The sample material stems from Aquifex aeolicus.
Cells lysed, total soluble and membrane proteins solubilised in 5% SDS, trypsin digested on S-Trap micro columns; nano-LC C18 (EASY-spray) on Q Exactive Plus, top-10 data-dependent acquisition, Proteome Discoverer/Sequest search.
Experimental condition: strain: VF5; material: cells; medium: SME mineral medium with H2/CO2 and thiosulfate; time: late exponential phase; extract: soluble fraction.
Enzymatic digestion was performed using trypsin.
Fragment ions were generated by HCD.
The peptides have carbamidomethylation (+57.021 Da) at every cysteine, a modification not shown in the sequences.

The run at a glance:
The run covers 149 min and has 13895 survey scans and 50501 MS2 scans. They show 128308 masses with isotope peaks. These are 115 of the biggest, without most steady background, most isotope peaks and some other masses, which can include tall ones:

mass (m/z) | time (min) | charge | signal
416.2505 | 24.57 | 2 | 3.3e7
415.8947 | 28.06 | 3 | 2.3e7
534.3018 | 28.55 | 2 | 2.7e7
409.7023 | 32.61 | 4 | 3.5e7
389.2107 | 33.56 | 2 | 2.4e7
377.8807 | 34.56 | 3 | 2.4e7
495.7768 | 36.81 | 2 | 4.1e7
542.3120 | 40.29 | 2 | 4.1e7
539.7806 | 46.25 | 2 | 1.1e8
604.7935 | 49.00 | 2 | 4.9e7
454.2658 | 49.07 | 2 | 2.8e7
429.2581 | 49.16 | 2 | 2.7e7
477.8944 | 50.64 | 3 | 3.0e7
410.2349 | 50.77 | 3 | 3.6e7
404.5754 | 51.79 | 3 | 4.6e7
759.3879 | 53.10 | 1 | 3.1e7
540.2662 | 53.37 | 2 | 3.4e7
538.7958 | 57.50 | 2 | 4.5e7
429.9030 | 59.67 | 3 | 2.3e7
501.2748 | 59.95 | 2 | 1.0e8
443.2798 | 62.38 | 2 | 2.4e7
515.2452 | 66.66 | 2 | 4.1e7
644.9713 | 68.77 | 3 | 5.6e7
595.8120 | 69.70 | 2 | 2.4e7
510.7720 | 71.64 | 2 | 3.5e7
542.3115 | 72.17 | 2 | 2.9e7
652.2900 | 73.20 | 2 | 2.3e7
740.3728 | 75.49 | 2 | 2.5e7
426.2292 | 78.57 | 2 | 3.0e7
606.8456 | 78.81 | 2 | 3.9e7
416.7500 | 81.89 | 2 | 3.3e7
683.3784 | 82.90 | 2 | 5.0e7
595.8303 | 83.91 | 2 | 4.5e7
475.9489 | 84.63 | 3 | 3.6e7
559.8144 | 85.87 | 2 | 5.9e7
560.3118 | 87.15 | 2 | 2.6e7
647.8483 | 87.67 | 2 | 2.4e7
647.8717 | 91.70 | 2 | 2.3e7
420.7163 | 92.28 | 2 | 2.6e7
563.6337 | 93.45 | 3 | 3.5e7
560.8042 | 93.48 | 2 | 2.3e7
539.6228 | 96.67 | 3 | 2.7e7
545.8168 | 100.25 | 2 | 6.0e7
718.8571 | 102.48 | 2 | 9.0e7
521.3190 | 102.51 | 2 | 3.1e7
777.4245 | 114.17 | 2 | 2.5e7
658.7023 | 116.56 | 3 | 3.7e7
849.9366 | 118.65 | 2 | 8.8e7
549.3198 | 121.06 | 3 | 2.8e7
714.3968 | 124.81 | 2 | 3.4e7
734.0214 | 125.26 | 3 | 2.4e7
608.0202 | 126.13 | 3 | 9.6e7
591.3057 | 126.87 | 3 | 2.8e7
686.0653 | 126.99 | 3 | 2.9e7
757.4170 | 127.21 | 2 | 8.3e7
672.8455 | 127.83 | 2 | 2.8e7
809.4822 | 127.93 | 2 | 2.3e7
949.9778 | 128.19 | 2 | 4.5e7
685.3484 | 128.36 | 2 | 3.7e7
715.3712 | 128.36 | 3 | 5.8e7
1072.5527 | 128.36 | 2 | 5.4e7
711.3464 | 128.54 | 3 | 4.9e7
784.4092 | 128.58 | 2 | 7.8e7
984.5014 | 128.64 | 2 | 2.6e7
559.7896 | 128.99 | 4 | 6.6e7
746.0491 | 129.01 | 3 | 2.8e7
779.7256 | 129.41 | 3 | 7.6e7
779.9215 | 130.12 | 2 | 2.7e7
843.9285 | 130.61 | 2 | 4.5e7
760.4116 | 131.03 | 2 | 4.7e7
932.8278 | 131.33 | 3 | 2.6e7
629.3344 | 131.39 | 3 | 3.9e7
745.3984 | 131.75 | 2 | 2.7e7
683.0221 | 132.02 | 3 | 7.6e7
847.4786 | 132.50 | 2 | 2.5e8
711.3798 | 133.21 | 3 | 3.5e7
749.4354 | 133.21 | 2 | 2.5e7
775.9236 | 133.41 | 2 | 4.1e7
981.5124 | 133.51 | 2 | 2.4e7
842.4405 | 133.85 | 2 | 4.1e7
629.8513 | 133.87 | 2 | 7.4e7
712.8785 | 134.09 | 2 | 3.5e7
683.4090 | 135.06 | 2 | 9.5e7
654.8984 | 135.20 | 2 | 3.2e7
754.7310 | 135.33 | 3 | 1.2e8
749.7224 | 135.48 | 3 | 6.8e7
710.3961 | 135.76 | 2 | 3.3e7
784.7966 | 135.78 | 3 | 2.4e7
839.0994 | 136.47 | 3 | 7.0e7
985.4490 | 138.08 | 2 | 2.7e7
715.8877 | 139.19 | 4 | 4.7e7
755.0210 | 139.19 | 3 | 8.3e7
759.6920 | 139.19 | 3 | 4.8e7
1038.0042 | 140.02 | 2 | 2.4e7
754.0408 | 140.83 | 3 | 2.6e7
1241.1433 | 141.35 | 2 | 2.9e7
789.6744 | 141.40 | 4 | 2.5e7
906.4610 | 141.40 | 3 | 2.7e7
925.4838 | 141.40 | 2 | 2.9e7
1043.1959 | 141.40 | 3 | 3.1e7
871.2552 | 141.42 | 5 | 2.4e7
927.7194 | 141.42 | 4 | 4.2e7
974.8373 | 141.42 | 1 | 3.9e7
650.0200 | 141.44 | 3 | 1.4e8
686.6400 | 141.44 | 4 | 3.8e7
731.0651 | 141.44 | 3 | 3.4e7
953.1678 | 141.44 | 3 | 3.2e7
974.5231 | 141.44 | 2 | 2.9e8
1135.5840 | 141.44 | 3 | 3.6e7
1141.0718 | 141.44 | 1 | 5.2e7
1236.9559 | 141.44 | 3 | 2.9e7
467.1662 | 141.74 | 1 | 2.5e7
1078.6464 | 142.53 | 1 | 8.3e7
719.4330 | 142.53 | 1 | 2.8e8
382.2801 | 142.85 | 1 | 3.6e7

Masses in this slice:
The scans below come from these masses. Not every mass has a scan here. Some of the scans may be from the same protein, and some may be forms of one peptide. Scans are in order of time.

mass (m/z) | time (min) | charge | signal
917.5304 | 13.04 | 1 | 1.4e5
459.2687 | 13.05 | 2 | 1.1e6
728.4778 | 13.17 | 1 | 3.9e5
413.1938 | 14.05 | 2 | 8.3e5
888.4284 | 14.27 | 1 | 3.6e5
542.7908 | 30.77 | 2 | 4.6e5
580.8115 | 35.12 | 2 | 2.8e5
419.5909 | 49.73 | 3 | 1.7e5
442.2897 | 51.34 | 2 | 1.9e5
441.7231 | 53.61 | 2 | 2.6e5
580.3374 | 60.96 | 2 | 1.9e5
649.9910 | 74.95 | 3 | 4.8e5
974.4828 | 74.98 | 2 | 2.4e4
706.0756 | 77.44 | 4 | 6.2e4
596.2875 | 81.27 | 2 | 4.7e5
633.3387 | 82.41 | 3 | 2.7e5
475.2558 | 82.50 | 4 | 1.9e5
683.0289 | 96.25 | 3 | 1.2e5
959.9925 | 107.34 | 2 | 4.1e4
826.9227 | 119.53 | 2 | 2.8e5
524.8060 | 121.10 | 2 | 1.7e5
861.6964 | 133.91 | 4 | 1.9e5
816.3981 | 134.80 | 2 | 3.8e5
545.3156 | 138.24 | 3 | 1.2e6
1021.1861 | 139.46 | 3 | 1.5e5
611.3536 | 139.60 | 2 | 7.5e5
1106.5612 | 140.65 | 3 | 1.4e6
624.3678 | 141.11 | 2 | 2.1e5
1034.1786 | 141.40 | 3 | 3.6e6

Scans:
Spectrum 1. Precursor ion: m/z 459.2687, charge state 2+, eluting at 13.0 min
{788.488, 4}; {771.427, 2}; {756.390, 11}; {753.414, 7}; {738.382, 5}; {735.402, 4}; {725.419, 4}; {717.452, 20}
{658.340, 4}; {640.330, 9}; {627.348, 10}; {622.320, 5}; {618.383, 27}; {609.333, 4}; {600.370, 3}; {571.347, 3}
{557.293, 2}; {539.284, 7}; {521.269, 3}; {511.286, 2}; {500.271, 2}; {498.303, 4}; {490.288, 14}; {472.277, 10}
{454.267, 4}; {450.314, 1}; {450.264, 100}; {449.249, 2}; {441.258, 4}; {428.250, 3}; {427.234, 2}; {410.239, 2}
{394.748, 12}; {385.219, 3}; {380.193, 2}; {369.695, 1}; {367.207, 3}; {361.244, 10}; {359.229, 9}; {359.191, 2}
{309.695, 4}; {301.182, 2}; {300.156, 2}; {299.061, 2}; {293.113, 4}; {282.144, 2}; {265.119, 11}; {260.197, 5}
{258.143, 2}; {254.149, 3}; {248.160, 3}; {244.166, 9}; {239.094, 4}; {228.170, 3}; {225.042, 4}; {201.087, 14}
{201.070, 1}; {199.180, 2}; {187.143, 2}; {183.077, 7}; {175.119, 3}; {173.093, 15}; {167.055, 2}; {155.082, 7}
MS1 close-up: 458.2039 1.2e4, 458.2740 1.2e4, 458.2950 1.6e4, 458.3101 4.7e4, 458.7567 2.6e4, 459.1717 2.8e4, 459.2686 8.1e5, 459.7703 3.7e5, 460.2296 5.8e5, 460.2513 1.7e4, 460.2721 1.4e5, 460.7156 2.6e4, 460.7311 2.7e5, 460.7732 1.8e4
What each peak is: 260.197 -> y2 +LK; 361.244 -> y3 +T; 490.288 -> y4 +E; 618.383 -> y5 +K; 309.695 -> y5(2+); 717.452 -> y6 +V; 359.229 -> y6(2+); 788.488 -> y7 +A; 394.748 -> y7(2+); 201.087 -> b2 +EA; 300.156 -> b3 +V; 428.250 -> b4 +K; 557.293 -> b5 +E; 658.340 -> b6 +T; 771.427 -> b7 +L; 472.277 -> y4-18; 600.370 -> y5-18; 301.182 -> y5-17(2+); 183.077 -> b2-18; 282.144 -> b3-18; 410.239 -> b4-18; 539.284 -> b5-18; 640.330 -> b6-18; 753.414 -> b7-18; 173.093 -> a2; 450.264 -> precursor-18(2+); 228.170 -> VK internal; 258.143 -> KE internal; 359.191 -> KET internal
Candidate: EAVKETLK
Probability: 99%
Source protein: Succinyl-diaminopimelate desuccinylase (dapE, O66823)
Probable co-eluting peptide: YEELHTK, 2+, precursor 460.23. Ions: 248.160 -> y2; 293.113 -> b2; 385.219 -> y3; 498.303 -> y4; 627.348 -> y5; 756.390 -> y6

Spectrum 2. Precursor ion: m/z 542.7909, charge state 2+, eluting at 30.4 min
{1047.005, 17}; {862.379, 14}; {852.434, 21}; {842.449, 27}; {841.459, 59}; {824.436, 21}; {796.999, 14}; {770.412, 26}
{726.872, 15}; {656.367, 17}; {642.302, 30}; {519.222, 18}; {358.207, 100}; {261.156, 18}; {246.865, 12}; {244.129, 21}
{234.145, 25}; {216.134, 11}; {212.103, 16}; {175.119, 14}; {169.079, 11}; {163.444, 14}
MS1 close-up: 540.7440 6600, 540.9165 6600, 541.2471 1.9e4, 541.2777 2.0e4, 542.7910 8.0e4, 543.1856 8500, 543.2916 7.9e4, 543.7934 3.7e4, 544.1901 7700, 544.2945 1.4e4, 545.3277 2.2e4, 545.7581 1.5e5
What each peak is: 261.156 -> y2 +NK; 358.207 -> y3 +P; 656.367 -> y6 +NLA; 770.412 -> y7 +N; 841.459 -> y8 +A; 244.129 -> b3 +SGV; 824.436 -> b9; 216.134 -> a3; 212.103 -> PN internal
Candidate: SGVANNLAPNK
Probability: 99%
Source protein: UDP-3-O-acylglucosamine N-acyltransferase (lpxD, O66817)

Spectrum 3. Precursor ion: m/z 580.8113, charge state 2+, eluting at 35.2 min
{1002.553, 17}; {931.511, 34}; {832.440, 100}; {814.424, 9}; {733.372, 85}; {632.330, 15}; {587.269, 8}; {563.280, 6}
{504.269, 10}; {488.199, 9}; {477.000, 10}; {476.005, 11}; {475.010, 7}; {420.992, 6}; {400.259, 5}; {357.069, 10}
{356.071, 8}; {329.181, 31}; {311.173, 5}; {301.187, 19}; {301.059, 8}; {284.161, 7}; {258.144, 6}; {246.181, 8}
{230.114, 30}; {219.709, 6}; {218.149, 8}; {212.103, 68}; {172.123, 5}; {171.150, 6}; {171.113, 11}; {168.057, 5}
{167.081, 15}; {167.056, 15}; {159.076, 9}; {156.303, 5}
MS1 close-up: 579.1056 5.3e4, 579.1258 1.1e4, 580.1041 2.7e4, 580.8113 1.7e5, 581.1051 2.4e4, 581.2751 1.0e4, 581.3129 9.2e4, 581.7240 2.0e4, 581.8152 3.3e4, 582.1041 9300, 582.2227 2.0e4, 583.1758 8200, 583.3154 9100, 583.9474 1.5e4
What each peak is: 246.181 -> y2 +VK; 504.269 -> y4 +EE; 632.330 -> y5 +Q; 733.372 -> y6 +T; 832.440 -> y7 +V; 931.511 -> y8 +V; 1002.553 -> y9 +A; 159.076 -> b2 +AS; 230.114 -> b3 +A; 329.181 -> b4 +V; 814.424 -> y7-18; 212.103 -> b3-18; 311.173 -> b4-18; 301.187 -> a4; 171.113 -> AV internal; 258.144 -> SAV internal; 488.199 -> TQEE internal
Candidate: ASAVVTQEEVK
Probability: 99%
Source protein: UDP-3-O-acylglucosamine N-acyltransferase (lpxD, O66817)

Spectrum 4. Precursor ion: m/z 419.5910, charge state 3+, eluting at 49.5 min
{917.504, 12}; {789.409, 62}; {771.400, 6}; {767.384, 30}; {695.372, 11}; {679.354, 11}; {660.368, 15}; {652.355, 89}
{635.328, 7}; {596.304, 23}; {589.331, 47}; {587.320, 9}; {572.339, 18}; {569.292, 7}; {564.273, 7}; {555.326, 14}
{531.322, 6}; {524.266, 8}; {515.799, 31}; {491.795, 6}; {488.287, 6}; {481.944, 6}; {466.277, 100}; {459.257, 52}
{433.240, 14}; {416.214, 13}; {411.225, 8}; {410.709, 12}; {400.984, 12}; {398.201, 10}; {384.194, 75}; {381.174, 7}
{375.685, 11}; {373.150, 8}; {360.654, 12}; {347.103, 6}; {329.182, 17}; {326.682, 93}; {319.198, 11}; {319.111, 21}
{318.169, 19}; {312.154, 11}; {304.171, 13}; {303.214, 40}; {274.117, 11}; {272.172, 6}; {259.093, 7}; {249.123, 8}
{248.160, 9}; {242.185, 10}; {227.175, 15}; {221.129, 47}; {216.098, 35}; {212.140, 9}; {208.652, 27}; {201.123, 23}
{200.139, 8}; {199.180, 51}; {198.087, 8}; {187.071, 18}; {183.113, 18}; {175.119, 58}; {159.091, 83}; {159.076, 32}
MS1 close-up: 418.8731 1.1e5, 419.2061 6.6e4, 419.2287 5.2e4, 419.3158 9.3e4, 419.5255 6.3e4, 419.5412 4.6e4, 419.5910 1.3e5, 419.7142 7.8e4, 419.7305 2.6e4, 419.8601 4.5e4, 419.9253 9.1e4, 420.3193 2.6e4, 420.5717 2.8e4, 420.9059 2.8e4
What each peak is: 175.119 -> y1 +R; 303.214 -> y2 +K; 208.652 -> y3(2+) +I; 531.322 -> y4 +D; 660.368 -> y5 +E; 789.409 -> y6 +E; 917.504 -> y7 +K; 459.257 -> y7(2+); 515.799 -> y8(2+) +L; 572.339 -> y9(2+) +L; 227.175 -> b2 +LL; 200.139 -> y3-17(2+); 771.400 -> y6-18; 199.180 -> a2
Candidate: LLLKEEDIKR
Probability: 99%
Source protein: Hypoxanthine-guanine phosphoribosyltransferase (hpt, O66821)

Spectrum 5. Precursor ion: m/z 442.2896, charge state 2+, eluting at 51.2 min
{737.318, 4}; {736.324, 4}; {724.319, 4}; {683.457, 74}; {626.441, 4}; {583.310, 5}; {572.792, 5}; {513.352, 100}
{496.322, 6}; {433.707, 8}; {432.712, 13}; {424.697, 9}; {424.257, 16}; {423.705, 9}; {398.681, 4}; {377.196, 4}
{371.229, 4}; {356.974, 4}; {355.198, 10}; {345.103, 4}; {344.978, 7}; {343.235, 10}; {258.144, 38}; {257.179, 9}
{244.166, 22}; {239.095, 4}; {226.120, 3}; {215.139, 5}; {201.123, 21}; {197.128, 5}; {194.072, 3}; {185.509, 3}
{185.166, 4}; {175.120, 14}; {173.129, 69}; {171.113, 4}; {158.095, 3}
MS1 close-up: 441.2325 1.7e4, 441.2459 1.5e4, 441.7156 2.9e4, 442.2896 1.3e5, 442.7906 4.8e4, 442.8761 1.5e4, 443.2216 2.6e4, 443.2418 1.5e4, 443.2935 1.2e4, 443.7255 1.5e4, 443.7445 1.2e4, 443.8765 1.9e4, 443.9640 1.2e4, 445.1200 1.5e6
What each peak is: 175.120 -> y1 +R; 513.352 -> y4 +PLK; 257.179 -> y4(2+); 626.441 -> y5 +I; 683.457 -> y6 +G; 201.123 -> b2 +SL; 258.144 -> b3 +G; 371.229 -> b4 +I; 158.095 -> y1-17; 496.322 -> y4-17; 173.129 -> a2; 343.235 -> a4; 171.113 -> LG internal
Candidate: SLGIPLKR
Probability: 98%
Source protein: Succinyl-diaminopimelate desuccinylase (dapE, O66823)

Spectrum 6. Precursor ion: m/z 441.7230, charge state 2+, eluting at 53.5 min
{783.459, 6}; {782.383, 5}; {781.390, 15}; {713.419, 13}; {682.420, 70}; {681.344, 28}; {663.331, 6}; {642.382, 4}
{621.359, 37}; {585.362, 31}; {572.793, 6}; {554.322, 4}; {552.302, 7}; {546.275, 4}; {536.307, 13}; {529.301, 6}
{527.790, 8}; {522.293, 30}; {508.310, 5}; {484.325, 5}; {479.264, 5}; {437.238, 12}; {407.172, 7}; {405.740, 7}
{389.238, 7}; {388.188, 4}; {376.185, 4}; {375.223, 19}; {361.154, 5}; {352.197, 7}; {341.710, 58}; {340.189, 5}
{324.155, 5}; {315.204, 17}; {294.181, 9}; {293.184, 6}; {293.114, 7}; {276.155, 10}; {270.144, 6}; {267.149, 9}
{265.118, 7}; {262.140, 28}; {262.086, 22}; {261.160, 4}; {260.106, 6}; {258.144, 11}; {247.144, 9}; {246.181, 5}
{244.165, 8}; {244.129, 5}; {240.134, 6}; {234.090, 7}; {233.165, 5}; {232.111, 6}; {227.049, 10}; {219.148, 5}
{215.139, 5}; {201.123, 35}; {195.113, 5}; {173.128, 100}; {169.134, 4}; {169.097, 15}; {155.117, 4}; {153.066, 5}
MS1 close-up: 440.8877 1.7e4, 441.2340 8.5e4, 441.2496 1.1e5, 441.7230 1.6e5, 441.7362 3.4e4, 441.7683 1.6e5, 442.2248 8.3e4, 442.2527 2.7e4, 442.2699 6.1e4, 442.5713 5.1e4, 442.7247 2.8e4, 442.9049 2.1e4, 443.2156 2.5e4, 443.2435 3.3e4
What each peak is: 262.140 -> y2 +DK; 375.223 -> y3 +L; 522.293 -> y4 +F; 621.359 -> y5 +V; 781.390 -> y6 +C; 262.086 -> b2 +TC; 361.154 -> b3 +V; 244.129 -> y2-18; 234.090 -> a2; 376.185 -> FLD internal; 407.172 -> CVF internal
Candidate: TCVFLDK
Probability: 99%
Source protein: Hypoxanthine-guanine phosphoribosyltransferase (hpt, O66821)

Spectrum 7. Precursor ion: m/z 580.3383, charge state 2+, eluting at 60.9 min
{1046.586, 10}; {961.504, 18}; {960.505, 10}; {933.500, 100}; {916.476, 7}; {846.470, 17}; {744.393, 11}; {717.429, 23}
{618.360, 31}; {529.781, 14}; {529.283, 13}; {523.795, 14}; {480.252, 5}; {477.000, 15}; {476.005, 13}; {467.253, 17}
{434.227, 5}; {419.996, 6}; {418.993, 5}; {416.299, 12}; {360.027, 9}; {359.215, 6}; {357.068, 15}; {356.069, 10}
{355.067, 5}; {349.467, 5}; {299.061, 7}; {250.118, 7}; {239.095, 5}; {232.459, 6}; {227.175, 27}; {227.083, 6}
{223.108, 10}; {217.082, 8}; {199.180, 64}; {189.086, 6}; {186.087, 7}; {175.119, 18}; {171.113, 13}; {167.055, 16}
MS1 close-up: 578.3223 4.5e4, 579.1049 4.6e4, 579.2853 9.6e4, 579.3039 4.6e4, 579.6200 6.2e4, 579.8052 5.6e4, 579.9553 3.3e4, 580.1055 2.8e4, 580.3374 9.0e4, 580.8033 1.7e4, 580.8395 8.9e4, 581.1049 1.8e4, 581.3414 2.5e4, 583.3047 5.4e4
What each peak is: 175.119 -> y1 +R; 933.500 -> y9; 467.253 -> y9(2+); 1046.586 -> y10 +I; 523.795 -> y10(2+); 227.175 -> b2 +II; 916.476 -> y9-17; 199.180 -> a2; 171.113 -> IG internal; 189.086 -> ST internal
Candidate: IIGSTASLELR
Probability: 40%
Source protein: Protein translocase subunit SecD (secD, A0A7C5Q7U7), if the peptide is right

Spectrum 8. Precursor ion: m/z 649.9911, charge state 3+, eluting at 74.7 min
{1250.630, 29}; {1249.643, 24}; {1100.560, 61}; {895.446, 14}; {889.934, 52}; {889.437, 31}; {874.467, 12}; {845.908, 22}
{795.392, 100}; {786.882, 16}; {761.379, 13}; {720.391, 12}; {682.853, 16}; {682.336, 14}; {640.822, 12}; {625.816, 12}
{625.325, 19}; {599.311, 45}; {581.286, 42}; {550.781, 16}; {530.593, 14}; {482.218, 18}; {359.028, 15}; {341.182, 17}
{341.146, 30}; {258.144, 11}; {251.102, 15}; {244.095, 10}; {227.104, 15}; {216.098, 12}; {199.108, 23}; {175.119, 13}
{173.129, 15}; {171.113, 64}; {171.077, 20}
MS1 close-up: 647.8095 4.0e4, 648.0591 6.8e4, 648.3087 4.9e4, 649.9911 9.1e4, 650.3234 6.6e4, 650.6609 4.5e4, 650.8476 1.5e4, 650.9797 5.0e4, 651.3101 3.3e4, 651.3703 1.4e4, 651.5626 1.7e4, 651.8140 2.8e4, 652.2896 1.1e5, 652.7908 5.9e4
What each peak is: 175.119 -> y1 +R; 482.218 -> y3 +FC; 581.286 -> y4 +V; 895.446 -> y7 +NTV; 1249.643 -> y10 +PKE; 625.325 -> y10(2+); 682.336 -> y11(2+) +N; 795.392 -> y13(2+) +PE; 845.908 -> y14(2+) +T; 889.437 -> y15(2+) +S; 171.113 -> b2 +GI; 258.144 -> b3 +S; 786.882 -> y13-17(2+); 341.182 -> b4-18; 625.816 -> b12-18(2+); 199.108 -> TP internal; 216.098 -> NT internal; 227.104 -> PE internal; 244.095 -> EN internal; 341.146 -> PEN internal; 889.934 -> y15(2+) M+1
Candidate: GISTPENPKENTVVFCR
Probability: 99%
Source protein: UDP-3-O-acylglucosamine N-acyltransferase (lpxD, O66817)

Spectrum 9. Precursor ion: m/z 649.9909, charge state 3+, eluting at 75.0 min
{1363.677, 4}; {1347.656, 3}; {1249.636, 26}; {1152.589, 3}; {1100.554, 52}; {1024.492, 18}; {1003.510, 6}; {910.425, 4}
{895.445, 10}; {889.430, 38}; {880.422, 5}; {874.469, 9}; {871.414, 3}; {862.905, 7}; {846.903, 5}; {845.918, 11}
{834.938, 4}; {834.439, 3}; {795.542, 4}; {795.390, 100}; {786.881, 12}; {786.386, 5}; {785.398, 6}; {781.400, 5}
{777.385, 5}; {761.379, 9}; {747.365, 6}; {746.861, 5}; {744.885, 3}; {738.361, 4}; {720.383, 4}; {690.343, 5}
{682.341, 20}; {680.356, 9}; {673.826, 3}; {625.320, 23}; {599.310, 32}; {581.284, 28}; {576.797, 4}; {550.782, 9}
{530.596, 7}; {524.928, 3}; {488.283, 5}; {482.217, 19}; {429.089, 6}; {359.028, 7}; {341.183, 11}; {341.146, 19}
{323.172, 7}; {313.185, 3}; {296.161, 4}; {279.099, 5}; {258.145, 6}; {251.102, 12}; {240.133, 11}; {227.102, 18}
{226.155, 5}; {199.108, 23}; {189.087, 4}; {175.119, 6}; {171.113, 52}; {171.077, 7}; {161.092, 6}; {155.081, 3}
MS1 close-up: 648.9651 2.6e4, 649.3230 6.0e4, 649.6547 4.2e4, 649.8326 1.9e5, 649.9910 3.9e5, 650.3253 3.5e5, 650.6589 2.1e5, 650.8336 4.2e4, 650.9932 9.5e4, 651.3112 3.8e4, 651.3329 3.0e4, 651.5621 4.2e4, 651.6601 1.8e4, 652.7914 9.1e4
The same precursor as scan 8 and at about the same time. The peaks in common include that scan's y4, y7, y10, y10(2+), y11(2+), y13(2+), y14(2+) and y15(2+).
What each peak is: 175.119 -> y1 +R; 482.217 -> y3 +FC; 581.284 -> y4 +V; 680.356 -> y5 +V; 781.400 -> y6 +T; 895.445 -> y7 +N; 1024.492 -> y8 +E; 1152.589 -> y9 +K; 576.797 -> y9(2+); 1249.636 -> y10 +P; 625.320 -> y10(2+); 1363.677 -> y11 +N; 682.341 -> y11(2+); 746.861 -> y12(2+) +E; 795.390 -> y13(2+) +P; 845.918 -> y14(2+) +T; 889.430 -> y15(2+) +S; 171.113 -> b2 +GI; 258.145 -> b3 +S; 673.826 -> y11-17(2+); 738.361 -> y12-17(2+); 786.386 -> y13-18(2+); 786.881 -> y13-17(2+); 880.422 -> y15-18(2+); 240.133 -> b3-18; 341.183 -> b4-18; 161.092 -> ST-28 internal; 171.077 -> ST-18 internal; 189.087 -> ST internal; 226.155 -> PK internal; 227.102 -> PE internal; 341.146 -> PEN internal; 747.365 -> y12(2+) M+1
Candidate: GISTPENPKENTVVFCR
Probability: 99%
Source protein: UDP-3-O-acylglucosamine N-acyltransferase (lpxD, O66817)
Probable co-eluting peptide: TPPELASDIAER, 2+, precursor 649.83. Ions: 199.108 -> b2; 296.161 -> b3; 488.283 -> y4; 690.343 -> y6; 761.379 -> y7; 1003.510 -> y9; 1100.554 -> y10

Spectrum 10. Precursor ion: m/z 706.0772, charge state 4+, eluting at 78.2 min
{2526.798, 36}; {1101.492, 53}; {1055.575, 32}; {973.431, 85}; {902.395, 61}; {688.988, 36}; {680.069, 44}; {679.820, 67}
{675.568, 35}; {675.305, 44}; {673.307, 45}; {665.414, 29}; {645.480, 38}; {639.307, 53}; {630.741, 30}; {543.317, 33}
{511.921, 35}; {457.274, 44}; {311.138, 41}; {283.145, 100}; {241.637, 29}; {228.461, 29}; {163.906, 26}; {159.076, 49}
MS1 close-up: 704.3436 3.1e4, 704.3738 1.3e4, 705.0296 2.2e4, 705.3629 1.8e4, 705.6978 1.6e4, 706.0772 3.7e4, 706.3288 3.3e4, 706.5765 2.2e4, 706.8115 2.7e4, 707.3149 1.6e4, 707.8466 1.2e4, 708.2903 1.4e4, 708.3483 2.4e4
What each peak is: no assignments
Candidate: no peptide assigned

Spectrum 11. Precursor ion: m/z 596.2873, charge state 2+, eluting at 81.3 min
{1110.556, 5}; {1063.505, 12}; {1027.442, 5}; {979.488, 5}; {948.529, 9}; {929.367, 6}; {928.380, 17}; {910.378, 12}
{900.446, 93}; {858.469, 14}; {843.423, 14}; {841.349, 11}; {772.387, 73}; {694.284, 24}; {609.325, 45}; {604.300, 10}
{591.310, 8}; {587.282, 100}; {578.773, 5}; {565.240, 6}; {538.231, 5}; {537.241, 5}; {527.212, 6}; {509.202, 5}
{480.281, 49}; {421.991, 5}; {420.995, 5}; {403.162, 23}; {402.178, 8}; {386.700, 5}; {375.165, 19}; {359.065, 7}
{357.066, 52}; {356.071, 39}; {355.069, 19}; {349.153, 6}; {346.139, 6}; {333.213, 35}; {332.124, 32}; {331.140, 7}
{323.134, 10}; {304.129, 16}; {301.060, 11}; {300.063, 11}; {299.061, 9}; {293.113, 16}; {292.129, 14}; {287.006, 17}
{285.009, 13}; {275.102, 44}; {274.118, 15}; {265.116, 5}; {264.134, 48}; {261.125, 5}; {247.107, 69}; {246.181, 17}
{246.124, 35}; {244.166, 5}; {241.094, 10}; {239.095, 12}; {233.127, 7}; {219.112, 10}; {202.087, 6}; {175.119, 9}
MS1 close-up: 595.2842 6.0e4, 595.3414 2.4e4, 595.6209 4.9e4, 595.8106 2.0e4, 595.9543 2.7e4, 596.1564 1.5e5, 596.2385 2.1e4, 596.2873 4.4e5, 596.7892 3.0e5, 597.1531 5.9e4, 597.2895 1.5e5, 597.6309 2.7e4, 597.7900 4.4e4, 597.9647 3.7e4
What each peak is: 246.181 -> y2 +VK; 333.213 -> y3 +S; 480.281 -> y4 +F; 609.325 -> y5 +E; 772.387 -> y6 +Y; 386.700 -> y6(2+); 843.423 -> y7 +A; 900.446 -> y8 +G; 1063.505 -> y9 +Y; 292.129 -> b2 +QY; 349.153 -> b3 +G; 591.310 -> y5-18; 274.118 -> b2-18; 275.102 -> b2-17; 331.140 -> b3-18; 332.124 -> b3-17; 402.178 -> b4-18; 403.162 -> b4-17; 565.240 -> b5-18; 694.284 -> b6-18; 841.349 -> b7-18; 928.380 -> b8-18; 929.367 -> b8-17; 1027.442 -> b9-18; 264.134 -> a2; 587.282 -> precursor-18(2+); 265.116 -> YE-28 internal; 293.113 -> YE internal; 527.212 -> YEFS internal
Candidate: QYGAYEFSVK
Probability: 99%
Source protein: Succinyl-diaminopimelate desuccinylase (dapE, O66823)

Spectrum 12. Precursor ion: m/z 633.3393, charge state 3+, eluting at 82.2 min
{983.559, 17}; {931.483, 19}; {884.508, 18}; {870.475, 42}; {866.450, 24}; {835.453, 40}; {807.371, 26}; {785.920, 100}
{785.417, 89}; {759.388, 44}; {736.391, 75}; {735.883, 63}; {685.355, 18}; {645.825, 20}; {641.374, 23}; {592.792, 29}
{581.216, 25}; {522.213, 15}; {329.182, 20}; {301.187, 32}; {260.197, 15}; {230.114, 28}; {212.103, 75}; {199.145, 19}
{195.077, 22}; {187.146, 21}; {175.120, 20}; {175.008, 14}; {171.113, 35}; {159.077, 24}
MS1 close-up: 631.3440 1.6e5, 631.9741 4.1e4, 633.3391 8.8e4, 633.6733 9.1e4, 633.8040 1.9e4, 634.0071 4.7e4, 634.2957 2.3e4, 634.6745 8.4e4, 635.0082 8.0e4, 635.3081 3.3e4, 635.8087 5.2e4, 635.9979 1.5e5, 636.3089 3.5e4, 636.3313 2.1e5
Compared with scan 3, this peptide measures about 737.39 Da heavier. The peaks in common include that scan's b2, b3 and b4. Moved by the same mass: that scan's y2 to 983.559 (y8 here).
What each peak is: 260.197 -> y2 +IK; 641.374 -> y5 +FPH; 884.508 -> y7 +KD; 983.559 -> y8 +V; 685.355 -> y11(2+) +QEE; 735.883 -> y12(2+) +T; 785.417 -> y13(2+) +V; 870.475 -> y15(2+) +AV; 159.077 -> b2 +AS; 230.114 -> b3 +A; 329.182 -> b4 +V; 212.103 -> b3-18; 301.187 -> a4; 171.113 -> AV internal; 199.145 -> VV internal; 736.391 -> y12(2+) M+1; 785.920 -> y13(2+) M+1
Candidate: ASAVVTQEEVKDFPHIK
Probability: 99%
Source protein: UDP-3-O-acylglucosamine N-acyltransferase (lpxD, O66817)

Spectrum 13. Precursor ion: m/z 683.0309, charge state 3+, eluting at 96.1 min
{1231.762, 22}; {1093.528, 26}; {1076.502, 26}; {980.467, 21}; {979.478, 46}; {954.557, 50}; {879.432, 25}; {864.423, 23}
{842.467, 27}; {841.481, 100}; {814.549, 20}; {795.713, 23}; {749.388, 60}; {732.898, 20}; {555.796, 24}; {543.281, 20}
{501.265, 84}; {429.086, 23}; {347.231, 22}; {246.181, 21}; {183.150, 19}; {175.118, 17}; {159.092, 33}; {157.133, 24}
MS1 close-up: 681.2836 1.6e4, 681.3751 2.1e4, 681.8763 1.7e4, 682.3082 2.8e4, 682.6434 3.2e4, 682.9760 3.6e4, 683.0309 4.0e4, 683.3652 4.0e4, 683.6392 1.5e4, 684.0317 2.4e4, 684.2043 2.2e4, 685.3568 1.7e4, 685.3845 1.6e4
What each peak is: 246.181 -> y2 +VK; 347.231 -> y3 +T; 749.388 -> y6 +CEI; 979.478 -> y8 +TE; 1093.528 -> y9 +N; 841.481 -> b8; 954.557 -> b9 +L; 1076.502 -> y9-17
Candidate: KVQEVVSALNTECEITVK
Probability: 90%
Source protein: Succinyl-diaminopimelate desuccinylase (dapE, O66823)

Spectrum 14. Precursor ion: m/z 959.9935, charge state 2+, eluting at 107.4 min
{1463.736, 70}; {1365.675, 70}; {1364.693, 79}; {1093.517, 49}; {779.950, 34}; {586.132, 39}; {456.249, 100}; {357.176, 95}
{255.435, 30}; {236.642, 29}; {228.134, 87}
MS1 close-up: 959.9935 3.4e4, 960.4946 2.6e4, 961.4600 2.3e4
What each peak is: 1093.517 -> y9; 1463.736 -> y13; 228.134 -> b2 +VQ; 357.176 -> b3 +E; 456.249 -> b4 +V
Candidate: VQEVVSALNTECEITVK
Probability: 90%
Source protein: Succinyl-diaminopimelate desuccinylase (dapE, O66823)

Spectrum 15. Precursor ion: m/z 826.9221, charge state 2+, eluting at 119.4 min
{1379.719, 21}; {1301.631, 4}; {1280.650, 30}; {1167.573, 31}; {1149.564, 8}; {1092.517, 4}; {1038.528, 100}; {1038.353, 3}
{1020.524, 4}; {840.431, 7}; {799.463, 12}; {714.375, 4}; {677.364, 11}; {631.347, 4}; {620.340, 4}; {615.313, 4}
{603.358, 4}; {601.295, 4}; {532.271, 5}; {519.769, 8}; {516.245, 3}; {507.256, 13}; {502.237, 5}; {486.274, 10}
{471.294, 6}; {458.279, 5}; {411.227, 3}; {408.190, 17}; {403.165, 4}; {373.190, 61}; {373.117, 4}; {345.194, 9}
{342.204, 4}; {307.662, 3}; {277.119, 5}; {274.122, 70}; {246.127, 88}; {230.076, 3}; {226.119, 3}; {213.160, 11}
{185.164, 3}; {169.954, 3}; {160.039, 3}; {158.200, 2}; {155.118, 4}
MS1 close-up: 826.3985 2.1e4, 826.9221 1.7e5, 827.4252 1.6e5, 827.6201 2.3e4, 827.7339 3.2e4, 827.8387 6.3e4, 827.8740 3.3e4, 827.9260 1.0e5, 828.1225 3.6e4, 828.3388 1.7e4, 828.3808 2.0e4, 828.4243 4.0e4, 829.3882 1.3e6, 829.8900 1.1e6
What each peak is: 408.190 -> y3 +CTK; 507.256 -> y4 +V; 620.340 -> y5 +L; 677.364 -> y6 +G; 840.431 -> y7 +Y; 1038.528 -> y9 +PT; 519.769 -> y9(2+); 1167.573 -> y10 +E; 1280.650 -> y11 +L; 1379.719 -> y12 +V; 274.122 -> b2 +CI; 373.190 -> b3 +V; 486.274 -> b4 +L; 615.313 -> b5 +E; 1020.524 -> y9-18; 1149.564 -> y10-18; 246.127 -> a2; 345.194 -> a3; 458.279 -> a4; 185.164 -> IV-28 internal; 213.160 -> IV internal; 342.204 -> VLE internal; 631.347 -> PTYGLV internal
Candidate: CIVLEPTYGLVCTK
Probability: 99%
Source protein: Succinyl-diaminopimelate desuccinylase (dapE, O66823)

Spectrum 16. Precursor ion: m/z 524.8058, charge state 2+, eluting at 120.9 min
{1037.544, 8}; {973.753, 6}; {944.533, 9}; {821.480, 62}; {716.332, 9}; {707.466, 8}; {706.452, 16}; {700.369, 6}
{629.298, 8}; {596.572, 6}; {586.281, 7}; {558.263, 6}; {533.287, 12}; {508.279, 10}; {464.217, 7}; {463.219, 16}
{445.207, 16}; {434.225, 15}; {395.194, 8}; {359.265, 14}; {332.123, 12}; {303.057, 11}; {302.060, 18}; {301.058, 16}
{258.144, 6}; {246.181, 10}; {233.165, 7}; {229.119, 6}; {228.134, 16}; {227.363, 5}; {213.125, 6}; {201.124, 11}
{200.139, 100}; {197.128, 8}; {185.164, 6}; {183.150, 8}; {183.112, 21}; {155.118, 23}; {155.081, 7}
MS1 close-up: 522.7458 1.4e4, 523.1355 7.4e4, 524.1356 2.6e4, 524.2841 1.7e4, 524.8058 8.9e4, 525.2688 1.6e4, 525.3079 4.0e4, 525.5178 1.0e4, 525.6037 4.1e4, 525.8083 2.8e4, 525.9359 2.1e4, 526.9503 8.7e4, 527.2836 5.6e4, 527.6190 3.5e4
What each peak is: 246.181 -> y2 +VK; 359.265 -> y3 +I; 706.452 -> y6 +FSI; 821.480 -> y7 +D; 228.134 -> b2 +NI; 200.139 -> a2; 183.112 -> SI-18 internal; 201.124 -> SI internal; 229.119 -> ID internal; 463.219 -> IDFS internal
Candidate: NIDFSIIVK
Probability: 99%
Source protein: Uncharacterized protein aq_aa25 (aq_aa25, O66416)

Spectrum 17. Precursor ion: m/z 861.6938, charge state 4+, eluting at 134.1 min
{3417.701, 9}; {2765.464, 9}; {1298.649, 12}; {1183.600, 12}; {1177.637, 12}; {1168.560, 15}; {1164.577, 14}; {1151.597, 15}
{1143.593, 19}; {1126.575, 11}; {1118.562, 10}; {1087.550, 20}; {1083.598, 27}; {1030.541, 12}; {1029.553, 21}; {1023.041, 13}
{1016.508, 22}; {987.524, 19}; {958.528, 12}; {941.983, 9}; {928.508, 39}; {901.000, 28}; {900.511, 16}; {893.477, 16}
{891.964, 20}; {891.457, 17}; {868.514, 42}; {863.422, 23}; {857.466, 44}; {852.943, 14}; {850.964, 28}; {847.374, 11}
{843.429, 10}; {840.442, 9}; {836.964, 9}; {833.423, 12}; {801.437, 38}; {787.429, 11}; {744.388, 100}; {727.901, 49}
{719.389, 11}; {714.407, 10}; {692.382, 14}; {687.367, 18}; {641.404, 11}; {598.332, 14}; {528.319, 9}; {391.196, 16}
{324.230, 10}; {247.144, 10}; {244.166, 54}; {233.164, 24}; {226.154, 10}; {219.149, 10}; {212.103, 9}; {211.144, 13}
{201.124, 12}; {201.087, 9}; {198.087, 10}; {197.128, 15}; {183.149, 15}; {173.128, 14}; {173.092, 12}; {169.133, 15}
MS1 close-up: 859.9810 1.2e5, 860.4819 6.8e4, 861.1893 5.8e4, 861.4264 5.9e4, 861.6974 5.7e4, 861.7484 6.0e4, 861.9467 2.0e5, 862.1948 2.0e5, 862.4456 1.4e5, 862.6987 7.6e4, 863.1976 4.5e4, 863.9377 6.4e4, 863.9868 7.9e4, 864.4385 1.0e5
What each peak is: 244.166 -> y2 +PK; 687.367 -> y6; 744.388 -> y7 +G; 857.466 -> y8 +L; 928.508 -> y9 +A; 1029.553 -> y10 +T; 1143.593 -> y11 +N; 1087.550 -> y20(2+); 391.196 -> b3 +KDF; 987.524 -> b8; 692.382 -> b12(2+); 727.901 -> b13(2+) +A; 801.437 -> b14(2+) +F; 850.964 -> b15(2+) +V; 900.511 -> b16(2+) +V; 226.154 -> y2-18; 840.442 -> y8-17; 1126.575 -> y11-17; 863.422 -> y16-18(2+); 719.389 -> b13-17(2+); 169.133 -> PV-28 internal; 173.092 -> TA internal; 173.128 -> SL-28 internal; 183.149 -> LP-28 internal; 197.128 -> PV internal; 201.124 -> SL internal; 211.144 -> LP internal; 219.149 -> FV-28 internal; 247.144 -> FV internal
Candidate: KDFPEKELPVSLAFVVDEEQNTALGSENLPK
Probability: 99%
Source protein: Succinyl-diaminopimelate desuccinylase (dapE, O66823)
Probable co-eluting peptide: GFPILITNPPTAEIIK, 2+, precursor 862.50. Ions: 528.319 -> b5; 641.404 -> b6; 868.514 -> y8; 1083.598 -> y10

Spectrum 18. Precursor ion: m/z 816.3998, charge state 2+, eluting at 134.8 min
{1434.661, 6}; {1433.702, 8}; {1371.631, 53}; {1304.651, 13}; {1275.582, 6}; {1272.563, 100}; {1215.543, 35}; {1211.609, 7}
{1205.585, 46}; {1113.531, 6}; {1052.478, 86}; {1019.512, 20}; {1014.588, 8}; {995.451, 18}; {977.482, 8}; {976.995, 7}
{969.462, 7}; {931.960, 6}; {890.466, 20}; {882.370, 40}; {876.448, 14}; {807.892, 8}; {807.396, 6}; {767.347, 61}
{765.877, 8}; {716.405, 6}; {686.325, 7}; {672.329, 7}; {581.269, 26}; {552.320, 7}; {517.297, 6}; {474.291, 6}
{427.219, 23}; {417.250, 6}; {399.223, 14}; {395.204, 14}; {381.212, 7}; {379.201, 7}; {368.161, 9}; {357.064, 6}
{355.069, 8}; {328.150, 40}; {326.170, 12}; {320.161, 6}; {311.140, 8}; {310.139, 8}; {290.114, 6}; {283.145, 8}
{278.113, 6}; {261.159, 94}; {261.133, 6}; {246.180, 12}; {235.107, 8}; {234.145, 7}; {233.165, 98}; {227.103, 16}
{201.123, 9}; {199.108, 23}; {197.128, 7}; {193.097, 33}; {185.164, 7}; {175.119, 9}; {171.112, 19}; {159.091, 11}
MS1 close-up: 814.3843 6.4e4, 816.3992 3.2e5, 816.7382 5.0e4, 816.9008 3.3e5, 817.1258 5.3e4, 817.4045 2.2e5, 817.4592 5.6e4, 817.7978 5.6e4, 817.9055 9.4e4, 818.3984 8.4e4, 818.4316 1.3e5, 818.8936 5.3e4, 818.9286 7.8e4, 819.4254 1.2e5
What each peak is: 175.119 -> y1 +R; 395.204 -> y3 +YG; 581.269 -> y5 +GE; 767.347 -> y6 +W; 882.370 -> y7 +D; 995.451 -> y8 +L; 1052.478 -> y9 +G; 1215.543 -> y10 +Y; 1272.563 -> y11 +G; 1371.631 -> y12 +V; 686.325 -> y12(2+); 261.159 -> b2 +FL; 417.250 -> b4 +VG; 233.165 -> a2; 807.396 -> precursor-18(2+); 171.112 -> GL internal; 278.113 -> GYG internal; 320.161 -> VGY internal; 159.091 -> immonium W; 807.892 -> precursor-18(2+) M+1
Candidate: FLVGYGLDWGEYGR
Probability: 99%
Source protein: Hypoxanthine-guanine phosphoribosyltransferase (hpt, O66821)

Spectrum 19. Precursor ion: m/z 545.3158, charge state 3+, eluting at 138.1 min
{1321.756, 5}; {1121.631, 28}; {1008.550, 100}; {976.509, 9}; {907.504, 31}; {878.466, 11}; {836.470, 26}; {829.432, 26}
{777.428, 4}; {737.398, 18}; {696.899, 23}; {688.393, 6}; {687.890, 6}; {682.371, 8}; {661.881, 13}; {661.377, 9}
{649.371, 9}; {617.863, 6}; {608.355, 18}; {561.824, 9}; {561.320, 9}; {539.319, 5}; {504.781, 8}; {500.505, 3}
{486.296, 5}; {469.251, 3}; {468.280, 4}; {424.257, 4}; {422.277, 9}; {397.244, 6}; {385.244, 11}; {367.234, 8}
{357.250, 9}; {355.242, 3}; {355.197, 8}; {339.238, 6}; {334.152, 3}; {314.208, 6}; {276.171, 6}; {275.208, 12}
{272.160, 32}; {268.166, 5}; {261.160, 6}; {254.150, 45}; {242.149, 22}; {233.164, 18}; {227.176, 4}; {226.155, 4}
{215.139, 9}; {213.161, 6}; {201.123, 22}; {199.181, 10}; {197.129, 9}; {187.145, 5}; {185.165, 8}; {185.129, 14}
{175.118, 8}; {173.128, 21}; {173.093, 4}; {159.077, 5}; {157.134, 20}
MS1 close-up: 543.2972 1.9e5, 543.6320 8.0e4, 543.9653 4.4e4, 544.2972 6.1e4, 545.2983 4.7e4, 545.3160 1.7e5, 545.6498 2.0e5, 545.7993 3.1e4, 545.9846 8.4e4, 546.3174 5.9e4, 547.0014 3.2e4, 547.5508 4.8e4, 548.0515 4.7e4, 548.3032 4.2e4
What each peak is: 275.208 -> y2 +KK; 422.277 -> y3 +F; 608.355 -> y4 +W; 737.398 -> y5 +E; 836.470 -> y6 +V; 907.504 -> y7 +A; 1008.550 -> y8 +T; 504.781 -> y8(2+); 1121.631 -> y9 +I; 561.320 -> y9(2+); 617.863 -> y10(2+) +L; 1321.756 -> y11 +S; 661.377 -> y11(2+); 696.899 -> y12(2+) +A; 242.149 -> b3 +GAI; 687.890 -> y12-18(2+); 688.393 -> y12-17(2+); 539.319 -> precursor-18(3+); 157.134 -> AI-28 internal; 159.077 -> AS internal; 173.093 -> TA internal; 173.128 -> SL-28 internal; 185.129 -> AI internal; 187.145 -> IT-28 internal; 197.129 -> IT-18 internal; 199.181 -> LI-28 internal; 201.123 -> SL internal; 215.139 -> IT internal; 227.176 -> LI internal; 254.150 -> IAS-18 internal; 272.160 -> IAS internal; 276.171 -> FK internal; 314.208 -> SLI internal; 334.152 -> WF internal; 385.244 -> IASL internal; 561.824 -> y9(2+) M+1; 661.881 -> y11(2+) M+1
Candidate: GAIASLITAVEWFKK
Probability: 99%
Source protein: Succinyl-diaminopimelate desuccinylase (dapE, O66823)

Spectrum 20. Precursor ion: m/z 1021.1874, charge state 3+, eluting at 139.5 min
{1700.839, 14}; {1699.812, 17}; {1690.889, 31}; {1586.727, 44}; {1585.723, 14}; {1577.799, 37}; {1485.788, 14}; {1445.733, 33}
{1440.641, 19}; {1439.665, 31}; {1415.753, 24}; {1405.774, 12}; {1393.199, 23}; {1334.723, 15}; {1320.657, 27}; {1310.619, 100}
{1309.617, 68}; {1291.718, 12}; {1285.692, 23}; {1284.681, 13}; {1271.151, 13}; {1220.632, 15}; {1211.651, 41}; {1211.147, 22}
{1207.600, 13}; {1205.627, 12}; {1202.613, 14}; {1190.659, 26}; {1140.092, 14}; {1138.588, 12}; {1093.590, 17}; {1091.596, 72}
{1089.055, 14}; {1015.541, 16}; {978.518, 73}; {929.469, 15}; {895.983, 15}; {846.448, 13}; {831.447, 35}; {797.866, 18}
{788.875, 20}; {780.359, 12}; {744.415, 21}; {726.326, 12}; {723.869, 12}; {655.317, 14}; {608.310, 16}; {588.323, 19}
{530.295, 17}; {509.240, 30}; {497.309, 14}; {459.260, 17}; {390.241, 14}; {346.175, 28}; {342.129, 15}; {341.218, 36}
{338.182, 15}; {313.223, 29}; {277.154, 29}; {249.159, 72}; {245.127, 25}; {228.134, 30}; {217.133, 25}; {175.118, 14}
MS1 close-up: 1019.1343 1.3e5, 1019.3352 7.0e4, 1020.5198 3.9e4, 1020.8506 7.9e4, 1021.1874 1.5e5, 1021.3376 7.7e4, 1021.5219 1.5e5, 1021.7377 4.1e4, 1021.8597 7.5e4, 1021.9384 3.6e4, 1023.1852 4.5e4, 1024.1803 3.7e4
What each peak is: 175.118 -> y1 +R; 338.182 -> y2 +Y; 588.323 -> y4 +HI; 744.415 -> y6 +GV; 831.447 -> y7 +S; 978.518 -> y8 +F; 1091.596 -> y9 +I; 1190.659 -> y10 +V; 1291.718 -> y11 +T; 1405.774 -> y12 +N; 1577.799 -> y14 +GD; 1690.889 -> y15 +I; 1089.055 -> y20(2+); 1138.588 -> y21(2+) +V; 277.154 -> b2 +IY; 249.159 -> a2; 346.175 -> PFT internal; 509.240 -> YPFT internal; 608.310 -> PFTYV internal
Candidate: IYPFTYVGDNTVIGDNTVIFSGVHIYR as its M+1 isotope
Probability: 99%
Source protein: UDP-3-O-acylglucosamine N-acyltransferase (lpxD, O66817)

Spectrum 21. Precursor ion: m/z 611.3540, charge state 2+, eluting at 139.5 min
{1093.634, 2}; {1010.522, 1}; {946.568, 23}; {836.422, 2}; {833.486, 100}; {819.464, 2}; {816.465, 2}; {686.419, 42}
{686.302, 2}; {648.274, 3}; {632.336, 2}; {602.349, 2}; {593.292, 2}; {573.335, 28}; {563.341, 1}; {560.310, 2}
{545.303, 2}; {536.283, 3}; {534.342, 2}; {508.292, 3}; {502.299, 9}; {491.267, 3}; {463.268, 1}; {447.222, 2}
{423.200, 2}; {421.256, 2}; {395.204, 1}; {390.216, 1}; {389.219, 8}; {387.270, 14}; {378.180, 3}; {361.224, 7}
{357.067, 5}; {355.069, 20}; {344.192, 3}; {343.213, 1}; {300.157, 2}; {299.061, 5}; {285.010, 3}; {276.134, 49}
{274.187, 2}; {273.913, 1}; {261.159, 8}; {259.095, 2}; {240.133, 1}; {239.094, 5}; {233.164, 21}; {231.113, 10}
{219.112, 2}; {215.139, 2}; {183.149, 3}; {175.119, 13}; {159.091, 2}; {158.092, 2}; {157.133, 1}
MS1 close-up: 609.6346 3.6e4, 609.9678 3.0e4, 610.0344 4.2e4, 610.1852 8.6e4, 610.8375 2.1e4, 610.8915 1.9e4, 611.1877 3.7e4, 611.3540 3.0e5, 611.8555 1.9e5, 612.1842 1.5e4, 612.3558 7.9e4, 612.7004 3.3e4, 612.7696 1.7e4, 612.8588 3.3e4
What each peak is: 175.119 -> y1 +R; 274.187 -> y2 +V; 387.270 -> y3 +L; 502.299 -> y4 +D; 573.335 -> y5 +A; 686.419 -> y6 +L; 833.486 -> y7 +F; 946.568 -> y8 +I; 1093.634 -> y9 +F; 276.134 -> b3 +GAF; 389.219 -> b4 +I; 536.283 -> b5 +F; 158.092 -> y1-17; 816.465 -> y7-17; 361.224 -> a4; 508.292 -> a5; 602.349 -> precursor-18(2+); 219.112 -> AF internal; 233.164 -> FI-28 internal; 261.159 -> FI internal; 300.157 -> LAD internal; 447.222 -> FLAD internal
Candidate: GAFIFLADLVR
Probability: 99%
Source protein: Hypoxanthine-guanine phosphoribosyltransferase (hpt, O66821)

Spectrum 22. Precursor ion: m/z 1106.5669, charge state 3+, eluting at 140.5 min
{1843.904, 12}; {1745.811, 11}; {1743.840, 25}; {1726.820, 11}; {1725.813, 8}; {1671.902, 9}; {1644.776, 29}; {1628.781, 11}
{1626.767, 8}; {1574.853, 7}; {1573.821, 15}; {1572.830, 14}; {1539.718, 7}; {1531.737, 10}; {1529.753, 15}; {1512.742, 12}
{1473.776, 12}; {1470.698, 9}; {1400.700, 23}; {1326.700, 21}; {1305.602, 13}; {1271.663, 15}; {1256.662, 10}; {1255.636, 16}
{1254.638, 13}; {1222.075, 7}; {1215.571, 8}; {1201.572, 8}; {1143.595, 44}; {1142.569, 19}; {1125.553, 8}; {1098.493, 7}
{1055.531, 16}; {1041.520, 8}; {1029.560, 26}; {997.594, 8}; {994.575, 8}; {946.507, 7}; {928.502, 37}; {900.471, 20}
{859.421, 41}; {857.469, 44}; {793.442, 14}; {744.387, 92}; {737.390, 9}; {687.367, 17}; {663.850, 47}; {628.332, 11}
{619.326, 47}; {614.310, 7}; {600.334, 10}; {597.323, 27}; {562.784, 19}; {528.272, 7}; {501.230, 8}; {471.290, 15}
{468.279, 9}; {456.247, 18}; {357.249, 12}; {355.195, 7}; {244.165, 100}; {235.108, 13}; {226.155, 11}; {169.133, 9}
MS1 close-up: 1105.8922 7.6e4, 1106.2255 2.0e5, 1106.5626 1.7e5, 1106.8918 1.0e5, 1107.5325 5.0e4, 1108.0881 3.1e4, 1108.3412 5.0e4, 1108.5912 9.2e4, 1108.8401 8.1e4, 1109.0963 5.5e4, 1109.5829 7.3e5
What each peak is: 244.165 -> y2 +PK; 357.249 -> y3 +L; 471.290 -> y4 +N; 600.334 -> y5 +E; 687.367 -> y6 +S; 744.387 -> y7 +G; 857.469 -> y8 +L; 928.502 -> y9 +A; 1029.560 -> y10 +T; 1143.595 -> y11 +N; 1271.663 -> y12 +Q; 1400.700 -> y13 +E; 1529.753 -> y14 +E; 1644.776 -> y15 +D; 1743.840 -> y16 +V; 859.421 -> b7; 1055.531 -> b9 +PV; 528.272 -> b9(2+); 1142.569 -> b10 +S; 1255.636 -> b11 +L; 628.332 -> b11(2+); 1326.700 -> b12 +A; 663.850 -> b12(2+); 1473.776 -> b13 +F; 737.390 -> b13(2+); 1572.830 -> b14 +V; 1671.902 -> b15 +V; 226.155 -> y2-18; 456.247 -> y9-17(2+); 1254.638 -> y12-17; 1512.742 -> y14-17; 1626.767 -> y15-18; 1725.813 -> y16-18; 1726.820 -> y16-17; 1125.553 -> b10-17; 562.784 -> b10-18(2+); 619.326 -> b11-18(2+); 235.108 -> a2; 355.195 -> PEK internal; 468.279 -> KELP internal; 597.323 -> PEKEL internal; 1573.821 -> b14 M+1
Candidate: DFPEKELPVSLAFVVDEEQNTALGSENLPK as its M+2 isotope
Probability: 90%
Source protein: Succinyl-diaminopimelate desuccinylase (dapE, O66823)

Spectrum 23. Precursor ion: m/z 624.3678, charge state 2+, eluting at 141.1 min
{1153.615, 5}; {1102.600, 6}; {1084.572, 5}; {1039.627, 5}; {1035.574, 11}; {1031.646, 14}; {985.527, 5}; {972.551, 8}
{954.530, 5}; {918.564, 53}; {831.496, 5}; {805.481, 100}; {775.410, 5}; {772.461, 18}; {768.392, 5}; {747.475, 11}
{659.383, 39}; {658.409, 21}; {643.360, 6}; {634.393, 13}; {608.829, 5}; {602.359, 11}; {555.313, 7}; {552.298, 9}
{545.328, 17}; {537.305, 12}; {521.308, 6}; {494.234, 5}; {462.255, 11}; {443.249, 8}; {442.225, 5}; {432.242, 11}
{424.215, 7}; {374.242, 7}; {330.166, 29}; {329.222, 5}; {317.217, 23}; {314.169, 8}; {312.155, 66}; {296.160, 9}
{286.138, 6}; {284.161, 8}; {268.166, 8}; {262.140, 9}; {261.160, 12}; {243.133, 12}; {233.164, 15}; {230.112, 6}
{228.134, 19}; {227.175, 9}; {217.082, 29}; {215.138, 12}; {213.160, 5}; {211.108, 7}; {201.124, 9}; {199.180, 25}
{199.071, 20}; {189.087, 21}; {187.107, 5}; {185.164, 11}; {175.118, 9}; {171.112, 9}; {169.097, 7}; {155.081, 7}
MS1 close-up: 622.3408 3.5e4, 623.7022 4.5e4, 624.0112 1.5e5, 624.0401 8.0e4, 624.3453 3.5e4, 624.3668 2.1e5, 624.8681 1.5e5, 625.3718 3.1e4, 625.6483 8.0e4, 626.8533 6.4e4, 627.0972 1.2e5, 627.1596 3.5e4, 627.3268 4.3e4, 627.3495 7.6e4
What each peak is: 317.217 -> y3 +GIK; 432.242 -> y4 +D; 545.328 -> y5 +L; 658.409 -> y6 +L; 805.481 -> y7 +F; 918.564 -> y8 +I; 1031.646 -> y9 +L; 217.082 -> b2 +DT; 330.166 -> b3 +L; 443.249 -> b4 +I; 199.071 -> b2-18; 312.155 -> b3-18; 189.087 -> a2; 171.112 -> GI internal; 199.180 -> LI-28 internal; 215.138 -> TL internal; 227.175 -> LI internal; 286.138 -> LDG internal; 374.242 -> LIF internal
Candidate: DTLIFLLDGIK
Probability: 99%
Source protein: Uncharacterized protein aq_aa25 (aq_aa25, O66416)
Probable co-eluting peptide: LFGSLGALAPAVLGGASIVR, 3+, precursor 623.70. Ions: 175.118 -> y1; 261.160 -> b2; 602.359 -> y6; 659.383 -> y7; 772.461 -> y8; 1039.627 -> y11

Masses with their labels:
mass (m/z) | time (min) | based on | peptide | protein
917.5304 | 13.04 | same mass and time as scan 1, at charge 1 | EAVKETLK | dapE
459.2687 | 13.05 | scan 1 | EAVKETLK | dapE
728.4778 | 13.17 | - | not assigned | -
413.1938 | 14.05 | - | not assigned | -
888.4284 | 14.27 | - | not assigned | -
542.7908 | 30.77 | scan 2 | SGVANNLAPNK | lpxD
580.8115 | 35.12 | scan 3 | ASAVVTQEEVK | lpxD
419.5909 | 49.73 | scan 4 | LLLKEEDIKR | hpt
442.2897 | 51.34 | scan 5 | SLGIPLKR | dapE
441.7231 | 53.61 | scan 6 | TCVFLDK | hpt
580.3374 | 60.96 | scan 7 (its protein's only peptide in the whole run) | IIGSTASLELR (only a guess) | secD, if the peptide is right (rests on one peptide)
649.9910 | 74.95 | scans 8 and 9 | GISTPENPKENTVVFCR | lpxD
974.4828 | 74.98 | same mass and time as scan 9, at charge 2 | GISTPENPKENTVVFCR | lpxD
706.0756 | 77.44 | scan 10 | not assigned | -
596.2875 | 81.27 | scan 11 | QYGAYEFSVK | dapE
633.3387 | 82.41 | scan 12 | ASAVVTQEEVKDFPHIK | lpxD
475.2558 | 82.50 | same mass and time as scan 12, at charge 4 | ASAVVTQEEVKDFPHIK | lpxD
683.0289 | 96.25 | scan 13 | KVQEVVSALNTECEITVK | dapE
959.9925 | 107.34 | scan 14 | VQEVVSALNTECEITVK | dapE
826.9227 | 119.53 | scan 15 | CIVLEPTYGLVCTK | dapE
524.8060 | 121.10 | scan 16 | NIDFSIIVK | aq_aa25
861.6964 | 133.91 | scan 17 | KDFPEKELPVSLAFVVDEEQNTALGSENLPK | dapE
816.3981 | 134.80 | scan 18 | FLVGYGLDWGEYGR | hpt
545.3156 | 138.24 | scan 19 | GAIASLITAVEWFKK | dapE
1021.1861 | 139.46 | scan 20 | IYPFTYVGDNTVIGDNTVIFSGVHIYR as its M+1 isotope | lpxD
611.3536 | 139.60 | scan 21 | GAFIFLADLVR | hpt
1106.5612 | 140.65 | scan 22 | DFPEKELPVSLAFVVDEEQNTALGSENLPK as its M+2 isotope | dapE
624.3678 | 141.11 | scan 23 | DTLIFLLDGIK | aq_aa25
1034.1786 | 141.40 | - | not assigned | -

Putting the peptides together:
- Scans 1, 5, 11, 13, 14, 15, 17, 19 and 22: 9 peptides of Succinyl-diaminopimelate desuccinylase (dapE, O66823). These scans cover residues 5-12, 37-44, 99-143, 151-174 and 248-265 of its 299 residues.
- Scans 2, 3, 8, 9, 12 and 20: 5 peptides of UDP-3-O-acylglucosamine N-acyltransferase (lpxD, O66817). These scans cover residues 26-42, 54-70, 130-156 and 283-293 of its 326 residues.
- Scans 4, 6, 18 and 21: 4 peptides of Hypoxanthine-guanine phosphoribosyltransferase (hpt, O66821). These scans cover residues 11-20, 47-57, 128-134 and 155-168 of its 178 residues.
- Scans 16 and 23: 2 peptides of Uncharacterized protein aq_aa25 (aq_aa25, O66416). These scans cover residues 77-87 and 161-169 of its 206 residues.